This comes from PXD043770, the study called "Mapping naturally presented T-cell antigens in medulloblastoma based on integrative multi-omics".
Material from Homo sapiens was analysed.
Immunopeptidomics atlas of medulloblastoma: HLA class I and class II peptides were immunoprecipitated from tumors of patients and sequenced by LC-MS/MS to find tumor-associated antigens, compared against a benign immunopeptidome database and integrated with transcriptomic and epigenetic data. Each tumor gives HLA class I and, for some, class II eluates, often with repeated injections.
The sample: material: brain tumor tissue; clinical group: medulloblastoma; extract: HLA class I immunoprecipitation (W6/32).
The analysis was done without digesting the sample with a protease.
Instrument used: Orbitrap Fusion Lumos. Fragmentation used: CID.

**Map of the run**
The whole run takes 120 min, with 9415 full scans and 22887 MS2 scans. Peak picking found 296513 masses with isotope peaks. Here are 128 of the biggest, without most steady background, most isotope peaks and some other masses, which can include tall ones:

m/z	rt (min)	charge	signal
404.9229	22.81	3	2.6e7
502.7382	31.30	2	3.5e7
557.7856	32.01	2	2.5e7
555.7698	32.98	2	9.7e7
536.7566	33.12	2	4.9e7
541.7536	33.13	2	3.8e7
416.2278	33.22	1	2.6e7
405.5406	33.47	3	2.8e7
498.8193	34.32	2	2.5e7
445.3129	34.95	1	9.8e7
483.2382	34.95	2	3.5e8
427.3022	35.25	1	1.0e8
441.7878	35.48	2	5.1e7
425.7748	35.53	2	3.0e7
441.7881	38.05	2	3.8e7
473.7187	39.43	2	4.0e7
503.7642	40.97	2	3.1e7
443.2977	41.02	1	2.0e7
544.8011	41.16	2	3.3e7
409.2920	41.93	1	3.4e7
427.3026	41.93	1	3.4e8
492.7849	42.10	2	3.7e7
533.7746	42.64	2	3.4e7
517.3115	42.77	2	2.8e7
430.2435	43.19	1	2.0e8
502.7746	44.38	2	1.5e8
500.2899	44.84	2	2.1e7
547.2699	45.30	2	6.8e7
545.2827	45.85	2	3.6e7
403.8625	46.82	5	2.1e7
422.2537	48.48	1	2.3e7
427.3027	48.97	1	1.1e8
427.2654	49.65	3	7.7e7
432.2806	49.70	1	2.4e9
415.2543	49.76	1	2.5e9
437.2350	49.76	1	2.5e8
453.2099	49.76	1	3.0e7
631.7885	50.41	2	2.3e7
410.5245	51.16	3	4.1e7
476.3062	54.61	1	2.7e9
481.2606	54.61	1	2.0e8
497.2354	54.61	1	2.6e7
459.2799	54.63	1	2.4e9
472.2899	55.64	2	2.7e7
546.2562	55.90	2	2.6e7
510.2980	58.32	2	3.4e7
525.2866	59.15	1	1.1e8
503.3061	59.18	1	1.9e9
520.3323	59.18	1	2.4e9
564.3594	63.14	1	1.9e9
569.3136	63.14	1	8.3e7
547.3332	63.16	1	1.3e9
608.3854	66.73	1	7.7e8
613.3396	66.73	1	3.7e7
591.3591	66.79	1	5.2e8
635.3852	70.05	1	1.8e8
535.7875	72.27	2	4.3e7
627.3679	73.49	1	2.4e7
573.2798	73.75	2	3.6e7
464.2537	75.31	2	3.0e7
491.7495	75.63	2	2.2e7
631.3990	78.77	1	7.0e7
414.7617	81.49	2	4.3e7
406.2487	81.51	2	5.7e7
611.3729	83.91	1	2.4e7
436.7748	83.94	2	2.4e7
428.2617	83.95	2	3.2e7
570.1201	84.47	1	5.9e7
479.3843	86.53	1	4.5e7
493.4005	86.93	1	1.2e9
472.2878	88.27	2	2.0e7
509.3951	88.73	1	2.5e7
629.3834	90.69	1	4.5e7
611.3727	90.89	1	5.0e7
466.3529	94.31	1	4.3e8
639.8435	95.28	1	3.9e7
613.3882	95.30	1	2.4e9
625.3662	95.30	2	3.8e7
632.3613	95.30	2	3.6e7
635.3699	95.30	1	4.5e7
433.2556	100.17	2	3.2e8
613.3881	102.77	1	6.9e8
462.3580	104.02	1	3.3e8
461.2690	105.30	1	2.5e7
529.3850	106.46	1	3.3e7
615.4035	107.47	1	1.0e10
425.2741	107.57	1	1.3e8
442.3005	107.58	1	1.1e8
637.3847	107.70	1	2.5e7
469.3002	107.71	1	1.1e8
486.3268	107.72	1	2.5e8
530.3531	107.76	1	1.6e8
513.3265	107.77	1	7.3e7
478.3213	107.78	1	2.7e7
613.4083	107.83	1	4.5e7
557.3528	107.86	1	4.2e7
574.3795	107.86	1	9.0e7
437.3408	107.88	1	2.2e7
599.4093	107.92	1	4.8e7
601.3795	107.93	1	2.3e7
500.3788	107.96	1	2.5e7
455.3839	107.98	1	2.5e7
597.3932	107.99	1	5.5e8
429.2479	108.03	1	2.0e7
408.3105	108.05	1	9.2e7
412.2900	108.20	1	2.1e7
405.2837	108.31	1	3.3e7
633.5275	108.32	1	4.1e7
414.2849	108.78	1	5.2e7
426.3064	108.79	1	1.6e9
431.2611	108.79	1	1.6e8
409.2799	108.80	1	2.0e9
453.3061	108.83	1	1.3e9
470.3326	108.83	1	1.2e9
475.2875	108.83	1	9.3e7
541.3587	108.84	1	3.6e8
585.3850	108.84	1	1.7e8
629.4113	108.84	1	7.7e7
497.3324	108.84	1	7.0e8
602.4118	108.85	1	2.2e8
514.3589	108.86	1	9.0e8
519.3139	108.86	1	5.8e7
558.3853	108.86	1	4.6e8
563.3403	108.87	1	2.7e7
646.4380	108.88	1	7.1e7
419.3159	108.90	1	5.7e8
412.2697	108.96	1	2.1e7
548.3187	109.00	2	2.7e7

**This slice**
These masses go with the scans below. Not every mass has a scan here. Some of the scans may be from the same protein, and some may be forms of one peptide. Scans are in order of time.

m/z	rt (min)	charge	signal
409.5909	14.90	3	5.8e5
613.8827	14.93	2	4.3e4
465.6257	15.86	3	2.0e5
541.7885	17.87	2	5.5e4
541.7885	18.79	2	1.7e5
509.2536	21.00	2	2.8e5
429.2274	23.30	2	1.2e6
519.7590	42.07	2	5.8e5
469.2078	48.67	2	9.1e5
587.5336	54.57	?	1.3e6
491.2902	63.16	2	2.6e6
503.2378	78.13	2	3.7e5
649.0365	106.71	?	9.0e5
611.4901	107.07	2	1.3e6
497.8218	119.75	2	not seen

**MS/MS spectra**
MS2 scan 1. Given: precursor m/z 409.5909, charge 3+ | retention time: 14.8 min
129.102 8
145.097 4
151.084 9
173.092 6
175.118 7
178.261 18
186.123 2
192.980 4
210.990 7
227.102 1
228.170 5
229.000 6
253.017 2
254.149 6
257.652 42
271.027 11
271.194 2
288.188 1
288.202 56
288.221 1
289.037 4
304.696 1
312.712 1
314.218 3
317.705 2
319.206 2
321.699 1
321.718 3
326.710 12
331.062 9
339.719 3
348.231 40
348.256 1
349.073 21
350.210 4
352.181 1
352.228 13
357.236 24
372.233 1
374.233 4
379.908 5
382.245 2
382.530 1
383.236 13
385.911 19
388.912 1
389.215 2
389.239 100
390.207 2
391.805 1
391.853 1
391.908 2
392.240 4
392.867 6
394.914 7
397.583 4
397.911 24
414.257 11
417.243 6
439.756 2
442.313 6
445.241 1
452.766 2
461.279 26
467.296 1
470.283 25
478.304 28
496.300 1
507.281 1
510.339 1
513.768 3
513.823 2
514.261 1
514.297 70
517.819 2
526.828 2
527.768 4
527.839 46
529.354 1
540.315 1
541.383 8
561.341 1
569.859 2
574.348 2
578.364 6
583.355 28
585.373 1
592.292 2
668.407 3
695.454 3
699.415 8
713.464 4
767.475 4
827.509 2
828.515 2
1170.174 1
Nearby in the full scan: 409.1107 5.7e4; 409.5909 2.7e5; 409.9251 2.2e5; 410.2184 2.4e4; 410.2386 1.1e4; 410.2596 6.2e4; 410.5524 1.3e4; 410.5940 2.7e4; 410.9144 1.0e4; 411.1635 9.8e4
Fragment matches:
175.118	y_1 +R
288.202	y_2 +L
417.243	y_3 +E
514.297	y_4 +P
257.652	y_4 2+
321.699	y_5 2+ +K
699.415	y_6 +G
350.210	y_6 2+
827.509	y_7 +K
414.257	y_7 2+
478.304	y_8 2+ +K
319.206	y_8 3+
527.839	y_9 2+ +V
352.228	y_9 3+
578.364	y_10 2+ +T
385.911	y_10 3+
173.092	b_2 +AT
585.373	b_6
713.464	b_7 +K
357.236	b_7 2+
470.283	b_9 2+ +PE
526.828	b_10 2+ +L
254.149	b_3-H2O
382.245	b_4-H2O
510.339	b_5-H2O
695.454	b_7-H2O
348.231	b_7-H2O 2+
461.279	b_9-H2O 2+
517.819	b_10-H2O 2+
145.097	a_2
186.123	int(KG)
227.102	int(PE)
228.170	int(VK)
314.218	int(KKG)
442.313	int(KKGK)
Candidate peptides: {"ATVKKGKPELR": 0.99}
From: Large ribosomal subunit protein uL14 (RPL23, P62829)

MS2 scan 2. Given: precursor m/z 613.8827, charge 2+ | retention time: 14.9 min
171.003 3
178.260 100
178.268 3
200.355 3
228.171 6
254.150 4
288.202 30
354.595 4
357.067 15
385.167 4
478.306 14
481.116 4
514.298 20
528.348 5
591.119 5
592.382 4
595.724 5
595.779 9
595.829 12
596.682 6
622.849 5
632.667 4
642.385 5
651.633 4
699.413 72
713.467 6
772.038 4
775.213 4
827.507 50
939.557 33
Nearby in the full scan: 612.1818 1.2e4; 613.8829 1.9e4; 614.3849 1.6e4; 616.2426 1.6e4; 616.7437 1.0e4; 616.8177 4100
The same neutral mass as scan 1, at another charge and at about the same time. Recurring here: that scan's b_7, y_2, y_4, y_6, y_7 and y_8 2+.
Fragment matches:
288.202	y_2 +LR
514.298	y_4 +PE
642.385	y_5 +K
699.413	y_6 +G
827.507	y_7 +K
478.306	y_8 2+ +K
528.348	b_5
713.467	b_7 +GK
939.557	b_9 +PE
254.150	b_3-H2O
228.171	int(VK)
Candidate peptides: {"ATVKKGKPELR": 0.99}
From: Large ribosomal subunit protein uL14 (RPL23, P62829)

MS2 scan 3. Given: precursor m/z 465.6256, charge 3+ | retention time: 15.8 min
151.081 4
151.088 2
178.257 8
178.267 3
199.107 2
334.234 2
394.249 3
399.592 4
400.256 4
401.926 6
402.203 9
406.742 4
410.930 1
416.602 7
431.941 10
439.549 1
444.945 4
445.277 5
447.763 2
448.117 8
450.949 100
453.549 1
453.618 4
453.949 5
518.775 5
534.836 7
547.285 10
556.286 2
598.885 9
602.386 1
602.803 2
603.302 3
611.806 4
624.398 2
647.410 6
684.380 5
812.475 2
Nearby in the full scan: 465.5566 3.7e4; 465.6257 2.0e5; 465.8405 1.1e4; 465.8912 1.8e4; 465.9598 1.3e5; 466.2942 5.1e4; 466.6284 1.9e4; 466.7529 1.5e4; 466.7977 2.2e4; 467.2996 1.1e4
Fragment matches:
556.286	y_4
684.380	y_5 +K
812.475	y_6 +K
406.742	y_6 2+
534.836	y_8 2+ +KK
598.885	y_9 2+ +K
399.592	y_9 3+
647.410	y_10 2+ +P
431.941	y_10 3+
199.107	b_2 +TP
Candidate peptides: {"TPKKKKKRFSF": 0.90}
From: Myristoylated alanine-rich C-kinase substrate (MARCKS, P29966)

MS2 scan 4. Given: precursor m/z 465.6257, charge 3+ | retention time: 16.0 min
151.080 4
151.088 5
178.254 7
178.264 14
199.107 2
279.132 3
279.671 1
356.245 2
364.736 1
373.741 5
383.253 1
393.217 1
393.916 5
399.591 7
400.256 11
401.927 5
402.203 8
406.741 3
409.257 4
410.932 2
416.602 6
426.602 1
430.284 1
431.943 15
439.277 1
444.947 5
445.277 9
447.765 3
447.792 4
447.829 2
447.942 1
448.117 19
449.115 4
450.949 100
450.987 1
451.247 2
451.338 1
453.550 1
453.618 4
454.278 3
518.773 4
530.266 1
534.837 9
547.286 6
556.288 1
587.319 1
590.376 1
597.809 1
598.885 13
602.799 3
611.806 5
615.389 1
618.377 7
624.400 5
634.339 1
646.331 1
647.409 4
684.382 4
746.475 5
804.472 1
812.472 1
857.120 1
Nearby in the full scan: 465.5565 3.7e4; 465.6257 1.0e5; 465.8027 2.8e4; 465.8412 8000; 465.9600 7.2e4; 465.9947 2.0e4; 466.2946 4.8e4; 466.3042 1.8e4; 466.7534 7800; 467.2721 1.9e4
The same precursor as scan 3 and at about the same time. Shared peaks include scan 3's y_5, y_6, y_6 2+, y_8 2+, y_9 2+, y_9 3+, y_10 2+ and y_10 3+.
Fragment matches:
556.288	y_4
684.382	y_5 +K
812.472	y_6 +K
406.741	y_6 2+
534.837	y_8 2+ +KK
598.885	y_9 2+ +K
399.591	y_9 3+
647.409	y_10 2+ +P
431.943	y_10 3+
199.107	b_2 +TP
356.245	b_6 2+
615.389	b_10 2+
590.376	y_9-NH3 2+
Candidate peptides: {"TPKKKKKRFSF": 0.90}
From: Myristoylated alanine-rich C-kinase substrate (MARCKS, P29966)

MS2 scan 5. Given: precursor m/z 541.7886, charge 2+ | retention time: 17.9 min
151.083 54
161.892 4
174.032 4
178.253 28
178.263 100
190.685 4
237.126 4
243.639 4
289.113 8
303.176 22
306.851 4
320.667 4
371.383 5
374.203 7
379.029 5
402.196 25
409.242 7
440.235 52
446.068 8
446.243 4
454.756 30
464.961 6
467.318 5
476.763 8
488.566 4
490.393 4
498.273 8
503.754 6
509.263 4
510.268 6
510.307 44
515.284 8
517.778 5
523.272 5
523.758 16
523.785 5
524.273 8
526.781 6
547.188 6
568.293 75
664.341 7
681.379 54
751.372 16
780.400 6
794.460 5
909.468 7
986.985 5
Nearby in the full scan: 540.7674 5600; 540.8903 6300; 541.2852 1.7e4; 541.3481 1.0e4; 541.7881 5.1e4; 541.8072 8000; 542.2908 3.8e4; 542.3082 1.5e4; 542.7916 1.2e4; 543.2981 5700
Fragment matches:
303.176	y_2 +QR
440.235	y_3 +H
568.293	y_4 +Q
681.379	y_5 +I
794.460	y_6 +L
454.756	y_7 2+ +N
498.273	y_8 2+ +S
289.113	b_3 +SSN
402.196	b_4 +L
515.284	b_5 +I
780.400	b_7 +QH
446.243	y_7-NH3 2+
374.203	a_4
Candidate peptides: {"SSNLIQHQR": 0.75, "SSNLLQHQR": 0.25}
From: Zinc finger protein 22 (ZNF22, P17026) (or a close relative)

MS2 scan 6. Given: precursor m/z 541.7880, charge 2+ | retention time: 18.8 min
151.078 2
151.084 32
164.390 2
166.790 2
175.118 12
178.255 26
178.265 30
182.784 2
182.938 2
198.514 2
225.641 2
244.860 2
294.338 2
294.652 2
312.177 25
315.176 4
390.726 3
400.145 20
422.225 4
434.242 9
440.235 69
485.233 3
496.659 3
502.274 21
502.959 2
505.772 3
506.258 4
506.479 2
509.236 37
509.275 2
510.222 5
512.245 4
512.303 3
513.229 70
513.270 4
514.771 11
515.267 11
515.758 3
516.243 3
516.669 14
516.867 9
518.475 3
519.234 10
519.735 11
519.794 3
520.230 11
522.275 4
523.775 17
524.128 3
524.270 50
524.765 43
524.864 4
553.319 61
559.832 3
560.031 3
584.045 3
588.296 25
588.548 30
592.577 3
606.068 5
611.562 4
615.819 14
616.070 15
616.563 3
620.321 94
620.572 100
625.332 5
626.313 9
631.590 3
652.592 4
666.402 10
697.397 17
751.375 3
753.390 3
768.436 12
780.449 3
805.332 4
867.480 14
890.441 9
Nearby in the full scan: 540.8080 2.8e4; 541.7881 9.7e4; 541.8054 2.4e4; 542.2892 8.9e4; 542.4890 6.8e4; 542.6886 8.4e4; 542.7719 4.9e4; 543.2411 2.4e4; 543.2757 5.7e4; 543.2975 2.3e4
Fragment matches:
175.118	y_1 +R
312.177	y_2 +H
440.235	y_3 +Q
553.319	y_4 +I
666.402	y_5 +L
780.449	y_6 +N
390.726	y_6 2+
867.480	y_7 +S
434.242	y_7 2+
422.225	y_3-H2O
400.145	b_4-NH3
512.245	b_5-H2O
513.229	b_5-NH3
625.332	b_6-H2O
626.313	b_6-NH3
753.390	b_7-H2O
890.441	b_8-H2O
Candidate peptides: {"QSSNLIQHR": 0.99}
From: Zinc finger protein 22 (ZNF22, P17026)

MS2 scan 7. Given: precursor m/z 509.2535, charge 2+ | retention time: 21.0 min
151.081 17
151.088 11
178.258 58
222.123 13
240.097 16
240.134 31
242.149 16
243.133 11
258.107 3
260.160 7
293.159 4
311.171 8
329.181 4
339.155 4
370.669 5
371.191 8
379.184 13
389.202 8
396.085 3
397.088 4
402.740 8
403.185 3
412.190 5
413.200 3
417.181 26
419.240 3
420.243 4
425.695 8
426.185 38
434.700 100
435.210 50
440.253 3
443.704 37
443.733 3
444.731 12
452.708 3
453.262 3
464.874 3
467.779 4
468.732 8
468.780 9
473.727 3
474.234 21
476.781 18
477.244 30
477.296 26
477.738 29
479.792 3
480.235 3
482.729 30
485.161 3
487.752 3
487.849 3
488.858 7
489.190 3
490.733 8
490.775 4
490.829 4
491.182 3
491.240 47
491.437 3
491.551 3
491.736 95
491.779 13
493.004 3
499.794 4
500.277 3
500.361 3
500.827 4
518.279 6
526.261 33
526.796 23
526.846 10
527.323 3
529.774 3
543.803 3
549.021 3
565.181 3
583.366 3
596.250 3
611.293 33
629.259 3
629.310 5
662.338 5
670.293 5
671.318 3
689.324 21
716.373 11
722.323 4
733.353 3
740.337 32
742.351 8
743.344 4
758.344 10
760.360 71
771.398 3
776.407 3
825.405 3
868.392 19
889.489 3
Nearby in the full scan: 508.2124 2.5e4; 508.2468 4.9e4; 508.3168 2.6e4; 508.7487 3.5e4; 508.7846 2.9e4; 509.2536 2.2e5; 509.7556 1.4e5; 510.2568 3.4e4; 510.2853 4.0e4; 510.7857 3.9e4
Fragment matches:
260.160	y_2 +QL
389.202	y_3 +E
526.261	y_4 +H
689.324	y_5 +Y
760.360	y_6 +A
444.731	y_7 2+ +K
329.181	b_3 +EKA
758.344	b_6 +YHE
443.704	b_7 2+ +Q
242.149	y_2-H2O
243.133	y_2-NH3
371.191	y_3-H2O
671.318	y_5-H2O
742.351	y_6-H2O
240.134	b_2-H2O
311.171	b_3-H2O
474.234	b_4-H2O
611.293	b_5-H2O
740.337	b_6-H2O
370.669	b_6-H2O 2+
868.392	b_7-H2O
434.700	b_7-H2O 2+
Candidate peptides: {"EKAYHEQL": 0.99}
From: Tubulin alpha-1A chain (TUBA1A, Q71U36) (or a close relative)

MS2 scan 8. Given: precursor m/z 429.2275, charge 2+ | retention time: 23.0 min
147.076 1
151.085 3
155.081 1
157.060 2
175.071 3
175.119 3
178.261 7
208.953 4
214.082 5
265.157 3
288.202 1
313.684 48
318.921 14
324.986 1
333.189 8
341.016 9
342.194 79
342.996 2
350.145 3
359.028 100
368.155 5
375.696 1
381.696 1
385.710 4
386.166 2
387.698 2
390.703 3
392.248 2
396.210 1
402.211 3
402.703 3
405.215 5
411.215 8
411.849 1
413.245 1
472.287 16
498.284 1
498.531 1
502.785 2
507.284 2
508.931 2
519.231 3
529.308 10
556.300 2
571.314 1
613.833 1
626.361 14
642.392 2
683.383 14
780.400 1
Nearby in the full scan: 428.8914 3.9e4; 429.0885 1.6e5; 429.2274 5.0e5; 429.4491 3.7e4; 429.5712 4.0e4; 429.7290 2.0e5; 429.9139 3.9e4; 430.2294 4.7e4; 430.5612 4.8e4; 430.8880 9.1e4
Fragment matches:
175.119	y_1 +R
288.202	y_2 +L
472.287	y_4 +PS
529.308	y_5 +G
265.157	y_5 2+
626.361	y_6 +P
313.684	y_6 2+
683.383	y_7 +G
342.194	y_7 2+
385.710	y_8 2+ +S
175.071	b_2 +SS
386.166	b_5 +GPG
333.189	y_7-H2O 2+
157.060	b_2-H2O
214.082	b_3-H2O
368.155	b_5-H2O
147.076	a_2
155.081	int(GP)
Candidate peptides: {"SSGPGPSLR": 0.99}
From: Protein PRRC2A (PRRC2A, P48634)

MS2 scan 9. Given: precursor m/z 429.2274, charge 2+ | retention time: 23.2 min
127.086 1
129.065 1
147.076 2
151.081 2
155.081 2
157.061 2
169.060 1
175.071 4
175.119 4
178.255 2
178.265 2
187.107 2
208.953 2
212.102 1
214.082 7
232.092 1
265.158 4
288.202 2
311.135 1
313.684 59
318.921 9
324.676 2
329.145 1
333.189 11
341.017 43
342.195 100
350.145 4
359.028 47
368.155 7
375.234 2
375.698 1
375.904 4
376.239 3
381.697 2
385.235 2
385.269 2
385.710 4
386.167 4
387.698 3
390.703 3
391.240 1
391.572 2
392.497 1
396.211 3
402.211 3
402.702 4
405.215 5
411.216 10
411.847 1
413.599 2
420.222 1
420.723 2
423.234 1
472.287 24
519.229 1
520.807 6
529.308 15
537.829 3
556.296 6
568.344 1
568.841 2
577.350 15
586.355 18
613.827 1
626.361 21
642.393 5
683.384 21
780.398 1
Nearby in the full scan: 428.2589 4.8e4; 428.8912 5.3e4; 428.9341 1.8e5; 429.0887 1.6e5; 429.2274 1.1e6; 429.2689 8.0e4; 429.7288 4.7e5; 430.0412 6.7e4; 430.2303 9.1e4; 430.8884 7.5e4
The same precursor as scan 8 and at about the same time. Shared peaks include scan 8's y_4, y_5, y_5 2+, y_6, y_6 2+, y_7, y_7 2+ and y_8 2+.
Fragment matches:
175.119	y_1 +R
288.202	y_2 +L
375.234	y_3 +S
472.287	y_4 +P
529.308	y_5 +G
265.158	y_5 2+
626.361	y_6 +P
313.684	y_6 2+
683.384	y_7 +G
342.195	y_7 2+
385.710	y_8 2+ +S
175.071	b_2 +SS
232.092	b_3 +G
329.145	b_4 +P
386.167	b_5 +G
333.189	y_7-H2O 2+
157.061	b_2-H2O
214.082	b_3-H2O
311.135	b_4-H2O
368.155	b_5-H2O
147.076	a_2
420.222	prec-H2O 2+
127.086	int(GP-CO)
155.081	int(GP)
212.102	int(GPG)
Candidate peptides: {"SSGPGPSLR": 0.99}
From: Protein PRRC2A (PRRC2A, P48634)

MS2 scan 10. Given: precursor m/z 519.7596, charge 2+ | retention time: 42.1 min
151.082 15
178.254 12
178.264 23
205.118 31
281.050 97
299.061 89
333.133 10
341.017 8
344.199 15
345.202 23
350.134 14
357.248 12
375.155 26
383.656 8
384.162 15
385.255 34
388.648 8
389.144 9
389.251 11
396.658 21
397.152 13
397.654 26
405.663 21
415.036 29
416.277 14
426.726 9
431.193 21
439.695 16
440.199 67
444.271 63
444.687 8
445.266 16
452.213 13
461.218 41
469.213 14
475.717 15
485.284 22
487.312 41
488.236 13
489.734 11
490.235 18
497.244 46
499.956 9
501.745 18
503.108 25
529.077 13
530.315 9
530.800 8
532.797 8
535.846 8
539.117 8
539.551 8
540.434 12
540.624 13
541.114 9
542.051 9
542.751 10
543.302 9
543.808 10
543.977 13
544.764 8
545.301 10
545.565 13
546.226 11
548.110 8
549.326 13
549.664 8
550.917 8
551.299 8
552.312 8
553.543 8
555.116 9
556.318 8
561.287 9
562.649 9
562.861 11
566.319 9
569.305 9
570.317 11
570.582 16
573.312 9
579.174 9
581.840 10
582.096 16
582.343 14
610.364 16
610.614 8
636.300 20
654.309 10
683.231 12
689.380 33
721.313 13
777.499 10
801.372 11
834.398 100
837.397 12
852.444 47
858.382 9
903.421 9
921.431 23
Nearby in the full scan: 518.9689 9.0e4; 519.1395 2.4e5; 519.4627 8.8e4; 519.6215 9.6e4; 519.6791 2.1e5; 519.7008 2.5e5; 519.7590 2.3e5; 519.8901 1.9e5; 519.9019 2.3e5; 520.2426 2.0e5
Fragment matches:
205.118	y_2 +SV
561.287	y_5 +DQI
689.380	y_6 +K
852.444	y_7 +Y
426.726	y_7 2+
350.134	b_3 +DAY
721.313	b_6 +KDQ
834.398	b_7 +I
921.431	b_8 +S
461.218	b_8 2+
903.421	b_8-H2O
452.213	b_8-H2O 2+
Candidate peptides: {"DAYKDQISV": 0.95}
From: C-Jun-amino-terminal kinase-interacting protein 4 (SPAG9, O60271)

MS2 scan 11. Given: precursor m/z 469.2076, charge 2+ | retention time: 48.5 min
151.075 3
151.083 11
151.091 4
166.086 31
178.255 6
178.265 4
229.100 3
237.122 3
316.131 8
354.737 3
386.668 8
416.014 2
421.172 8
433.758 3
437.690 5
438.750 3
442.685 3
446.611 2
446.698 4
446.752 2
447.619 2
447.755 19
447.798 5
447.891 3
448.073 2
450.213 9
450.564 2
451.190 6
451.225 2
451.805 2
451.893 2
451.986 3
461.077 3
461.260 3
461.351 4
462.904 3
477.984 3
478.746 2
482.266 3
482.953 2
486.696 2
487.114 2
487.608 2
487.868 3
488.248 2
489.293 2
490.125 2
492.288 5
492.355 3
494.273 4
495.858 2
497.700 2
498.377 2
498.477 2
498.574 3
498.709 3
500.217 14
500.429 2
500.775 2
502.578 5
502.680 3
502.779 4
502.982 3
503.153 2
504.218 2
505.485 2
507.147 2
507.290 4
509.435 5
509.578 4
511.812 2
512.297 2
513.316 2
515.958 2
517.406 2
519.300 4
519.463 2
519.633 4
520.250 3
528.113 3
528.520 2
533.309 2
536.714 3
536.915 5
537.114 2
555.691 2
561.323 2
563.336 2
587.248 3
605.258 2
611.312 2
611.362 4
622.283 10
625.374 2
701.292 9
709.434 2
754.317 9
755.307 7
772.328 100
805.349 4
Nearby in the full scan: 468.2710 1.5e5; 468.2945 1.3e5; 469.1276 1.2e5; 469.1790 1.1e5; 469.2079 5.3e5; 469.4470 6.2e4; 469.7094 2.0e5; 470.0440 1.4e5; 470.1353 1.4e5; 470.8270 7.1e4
Fragment matches:
166.086	y_1 +F
237.122	y_2 +A
622.283	y_6
229.100	b_2 +MP
316.131	b_3 +S
500.217	b_5 +PS
587.248	b_6 +S
701.292	b_7 +N
772.328	b_8 +A
421.172	y_4-NH3
605.258	y_6-NH3
754.317	b_8-H2O
755.307	b_8-NH3
Candidate peptides: {"MPSPSSNAF": 0.98}
From: T-box transcription factor TBX18 (TBX18, O95935)

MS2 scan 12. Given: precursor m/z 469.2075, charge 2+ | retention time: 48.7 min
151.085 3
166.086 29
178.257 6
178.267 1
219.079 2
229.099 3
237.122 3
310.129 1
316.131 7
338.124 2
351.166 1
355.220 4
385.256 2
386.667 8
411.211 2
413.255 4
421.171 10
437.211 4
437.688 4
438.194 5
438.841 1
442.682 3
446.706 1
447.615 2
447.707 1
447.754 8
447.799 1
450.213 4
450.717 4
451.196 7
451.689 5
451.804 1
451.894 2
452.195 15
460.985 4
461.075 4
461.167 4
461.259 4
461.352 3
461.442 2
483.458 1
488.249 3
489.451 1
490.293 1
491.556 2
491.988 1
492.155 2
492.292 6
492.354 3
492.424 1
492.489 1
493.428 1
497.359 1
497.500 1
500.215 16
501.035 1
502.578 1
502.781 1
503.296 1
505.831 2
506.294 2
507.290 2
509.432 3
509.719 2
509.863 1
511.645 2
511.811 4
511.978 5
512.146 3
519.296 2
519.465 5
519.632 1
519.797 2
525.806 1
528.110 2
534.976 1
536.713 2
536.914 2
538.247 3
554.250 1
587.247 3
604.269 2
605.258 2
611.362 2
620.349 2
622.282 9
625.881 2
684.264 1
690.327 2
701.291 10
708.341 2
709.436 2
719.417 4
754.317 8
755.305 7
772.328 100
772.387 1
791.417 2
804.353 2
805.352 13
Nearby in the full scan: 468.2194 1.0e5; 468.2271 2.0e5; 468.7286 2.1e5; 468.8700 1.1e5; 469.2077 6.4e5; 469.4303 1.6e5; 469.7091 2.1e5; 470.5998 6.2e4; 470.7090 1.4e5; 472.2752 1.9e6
The same precursor as scan 11 and at about the same time. Shared peaks include that scan's b_3, b_5, b_6, b_7, b_8, y_1, y_2 and y_6.
Fragment matches:
166.086	y_1 +F
237.122	y_2 +A
351.166	y_3 +N
438.194	y_4 +S
622.282	y_6 +PS
229.099	b_2 +MP
316.131	b_3 +S
500.215	b_5 +PS
587.247	b_6 +S
701.291	b_7 +N
772.328	b_8 +A
421.171	y_4-NH3
604.269	y_6-H2O
605.258	y_6-NH3
684.264	b_7-NH3
754.317	b_8-H2O
755.305	b_8-NH3
Candidate peptides: {"MPSPSSNAF": 0.98}
From: T-box transcription factor TBX18 (TBX18, O95935)

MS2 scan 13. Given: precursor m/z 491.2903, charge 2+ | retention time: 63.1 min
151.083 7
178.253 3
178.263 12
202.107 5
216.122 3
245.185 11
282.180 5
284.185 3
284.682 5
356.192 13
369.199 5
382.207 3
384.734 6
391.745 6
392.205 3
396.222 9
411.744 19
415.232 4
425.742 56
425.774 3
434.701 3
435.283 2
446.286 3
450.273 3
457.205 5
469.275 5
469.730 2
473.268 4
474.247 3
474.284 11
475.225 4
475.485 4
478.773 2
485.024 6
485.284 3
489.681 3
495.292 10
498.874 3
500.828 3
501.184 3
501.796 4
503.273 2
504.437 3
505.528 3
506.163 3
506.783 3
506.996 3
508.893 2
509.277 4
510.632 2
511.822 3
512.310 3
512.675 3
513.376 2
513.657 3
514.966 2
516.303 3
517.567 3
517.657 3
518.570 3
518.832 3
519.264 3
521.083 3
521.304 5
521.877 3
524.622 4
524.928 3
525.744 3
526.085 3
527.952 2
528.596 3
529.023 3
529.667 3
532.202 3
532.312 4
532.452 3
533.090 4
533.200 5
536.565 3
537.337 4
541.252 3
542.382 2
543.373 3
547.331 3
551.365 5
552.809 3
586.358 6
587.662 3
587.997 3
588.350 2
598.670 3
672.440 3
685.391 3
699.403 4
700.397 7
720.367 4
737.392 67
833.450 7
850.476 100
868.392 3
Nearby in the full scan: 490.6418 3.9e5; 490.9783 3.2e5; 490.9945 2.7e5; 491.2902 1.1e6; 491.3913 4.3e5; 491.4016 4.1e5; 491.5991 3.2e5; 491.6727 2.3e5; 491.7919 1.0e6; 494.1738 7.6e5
Fragment matches:
245.185	y_2 +IL
586.358	y_6
700.397	y_7 +N
282.180	b_3 +LPA
396.222	b_4 +N
495.292	b_5 +V
737.392	b_8 +GGQ
850.476	b_9 +I
720.367	b_8-NH3
833.450	b_9-NH3
356.192	int(GGQI)
382.207	int(PANV)
Candidate peptides: {"LPANVGGQIL": 0.99}
From: BRD4-interacting chromatin-remodeling complex-associated protein (BICRA, Q9NZM4)

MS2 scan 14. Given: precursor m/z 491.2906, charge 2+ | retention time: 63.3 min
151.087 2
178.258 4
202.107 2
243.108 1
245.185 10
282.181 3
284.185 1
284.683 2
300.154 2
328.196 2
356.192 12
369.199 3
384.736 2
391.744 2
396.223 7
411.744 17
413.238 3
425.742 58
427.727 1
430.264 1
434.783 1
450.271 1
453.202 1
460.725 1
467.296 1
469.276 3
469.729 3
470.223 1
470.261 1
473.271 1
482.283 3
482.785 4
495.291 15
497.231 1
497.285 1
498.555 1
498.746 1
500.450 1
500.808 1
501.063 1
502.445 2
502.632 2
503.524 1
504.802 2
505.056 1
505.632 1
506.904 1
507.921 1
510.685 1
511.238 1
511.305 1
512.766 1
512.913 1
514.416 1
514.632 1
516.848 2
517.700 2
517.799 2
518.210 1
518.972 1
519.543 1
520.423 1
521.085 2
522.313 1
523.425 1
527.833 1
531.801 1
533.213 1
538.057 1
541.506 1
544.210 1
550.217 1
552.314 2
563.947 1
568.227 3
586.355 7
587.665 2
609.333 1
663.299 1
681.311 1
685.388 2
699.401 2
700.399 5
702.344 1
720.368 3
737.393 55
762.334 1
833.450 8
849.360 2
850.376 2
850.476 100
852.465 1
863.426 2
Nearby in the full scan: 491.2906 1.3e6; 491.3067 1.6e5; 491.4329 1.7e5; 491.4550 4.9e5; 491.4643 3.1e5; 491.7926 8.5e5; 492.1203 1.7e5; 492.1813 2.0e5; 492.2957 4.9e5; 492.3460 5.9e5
The same precursor as scan 13 and at about the same time. The peaks in common include scan 13's b_3, b_4, b_5, b_8, b_9, y_2, y_6 and y_7.
Fragment matches:
245.185	y_2 +IL
430.264	y_4 +GQ
586.355	y_6 +VG
700.399	y_7 +N
282.181	b_3 +LPA
396.223	b_4 +N
495.291	b_5 +V
552.314	b_6 +G
609.333	b_7 +G
737.393	b_8 +Q
850.476	b_9 +I
413.238	y_4-NH3
470.261	y_5-NH3
720.368	b_8-NH3
833.450	b_9-NH3
467.296	a_5
482.283	prec-H2O 2+
243.108	int(GGQ)
356.192	int(GGQI)
Candidate peptides: {"LPANVGGQIL": 0.98}
From: BRD4-interacting chromatin-remodeling complex-associated protein (BICRA, Q9NZM4)

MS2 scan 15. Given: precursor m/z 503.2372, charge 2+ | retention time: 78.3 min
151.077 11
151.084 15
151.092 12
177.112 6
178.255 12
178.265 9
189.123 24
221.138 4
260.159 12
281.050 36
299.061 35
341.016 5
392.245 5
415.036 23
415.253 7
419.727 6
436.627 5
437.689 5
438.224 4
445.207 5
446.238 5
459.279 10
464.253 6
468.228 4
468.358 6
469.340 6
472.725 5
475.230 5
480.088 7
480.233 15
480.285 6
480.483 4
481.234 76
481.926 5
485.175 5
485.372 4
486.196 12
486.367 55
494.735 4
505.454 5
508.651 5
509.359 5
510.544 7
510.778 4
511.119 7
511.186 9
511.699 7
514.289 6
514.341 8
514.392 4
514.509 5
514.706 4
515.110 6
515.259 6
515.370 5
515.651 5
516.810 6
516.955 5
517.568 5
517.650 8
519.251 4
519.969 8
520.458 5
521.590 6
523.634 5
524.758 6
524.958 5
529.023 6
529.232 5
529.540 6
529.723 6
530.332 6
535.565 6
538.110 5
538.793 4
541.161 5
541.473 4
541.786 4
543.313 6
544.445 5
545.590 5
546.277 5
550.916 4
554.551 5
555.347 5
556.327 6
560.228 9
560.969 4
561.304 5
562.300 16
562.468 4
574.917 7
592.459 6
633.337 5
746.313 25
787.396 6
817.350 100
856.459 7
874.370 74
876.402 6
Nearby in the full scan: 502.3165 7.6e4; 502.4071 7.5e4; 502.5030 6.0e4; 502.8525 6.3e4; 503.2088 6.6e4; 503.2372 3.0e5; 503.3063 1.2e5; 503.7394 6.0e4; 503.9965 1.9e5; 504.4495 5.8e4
Fragment matches:
189.123	y_2 +GL
260.159	y_3 +A
446.238	y_4 +W
445.207	b_4
560.228	b_5 +D
746.313	b_6 +W
817.350	b_7 +A
874.370	b_8 +G
Candidate peptides: {"FPAEDWAGL": 0.99}
From: 26S proteasome complex subunit SEM1 (SEM1, P60896)

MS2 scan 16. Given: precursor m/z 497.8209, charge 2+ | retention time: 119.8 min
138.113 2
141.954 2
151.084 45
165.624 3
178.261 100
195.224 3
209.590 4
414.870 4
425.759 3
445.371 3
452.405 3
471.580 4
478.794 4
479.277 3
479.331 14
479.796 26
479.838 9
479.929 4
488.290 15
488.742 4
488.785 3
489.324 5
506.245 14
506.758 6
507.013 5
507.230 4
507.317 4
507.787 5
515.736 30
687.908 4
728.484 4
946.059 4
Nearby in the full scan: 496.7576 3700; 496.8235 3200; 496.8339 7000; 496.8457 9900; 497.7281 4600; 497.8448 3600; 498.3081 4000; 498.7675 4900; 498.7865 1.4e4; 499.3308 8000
Fragment matches: none made
Candidate peptides: no reliable match

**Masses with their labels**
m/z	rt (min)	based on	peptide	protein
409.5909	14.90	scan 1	ATVKKGKPELR	RPL23
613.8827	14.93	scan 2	ATVKKGKPELR	RPL23
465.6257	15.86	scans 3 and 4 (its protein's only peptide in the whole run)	TPKKKKKRFSF	MARCKS (rests on one peptide)
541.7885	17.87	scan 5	SSNLIQHQR (I or L uncertain)	ZNF22 (or a close relative)
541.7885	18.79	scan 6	QSSNLIQHR	ZNF22
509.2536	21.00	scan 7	EKAYHEQL	TUBA1A (or a close relative)
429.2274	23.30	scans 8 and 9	SSGPGPSLR	PRRC2A
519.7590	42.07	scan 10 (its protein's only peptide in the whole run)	DAYKDQISV	SPAG9 (rests on one peptide)
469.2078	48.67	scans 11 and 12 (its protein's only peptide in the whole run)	MPSPSSNAF	TBX18 (rests on one peptide)
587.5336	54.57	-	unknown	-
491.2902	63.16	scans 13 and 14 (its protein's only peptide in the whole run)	LPANVGGQIL	BICRA (rests on one peptide)
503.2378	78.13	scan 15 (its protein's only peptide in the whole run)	FPAEDWAGL	SEM1 (rests on one peptide)
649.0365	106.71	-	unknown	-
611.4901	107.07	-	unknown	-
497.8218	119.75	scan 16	unknown	-

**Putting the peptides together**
- Scans 5 and 6: 2 peptides of Zinc finger protein 22 (ZNF22, P17026). These scans cover residues 94-102 and 123-131 of its 224 residues. 1 of the peptides could also come from a close relative.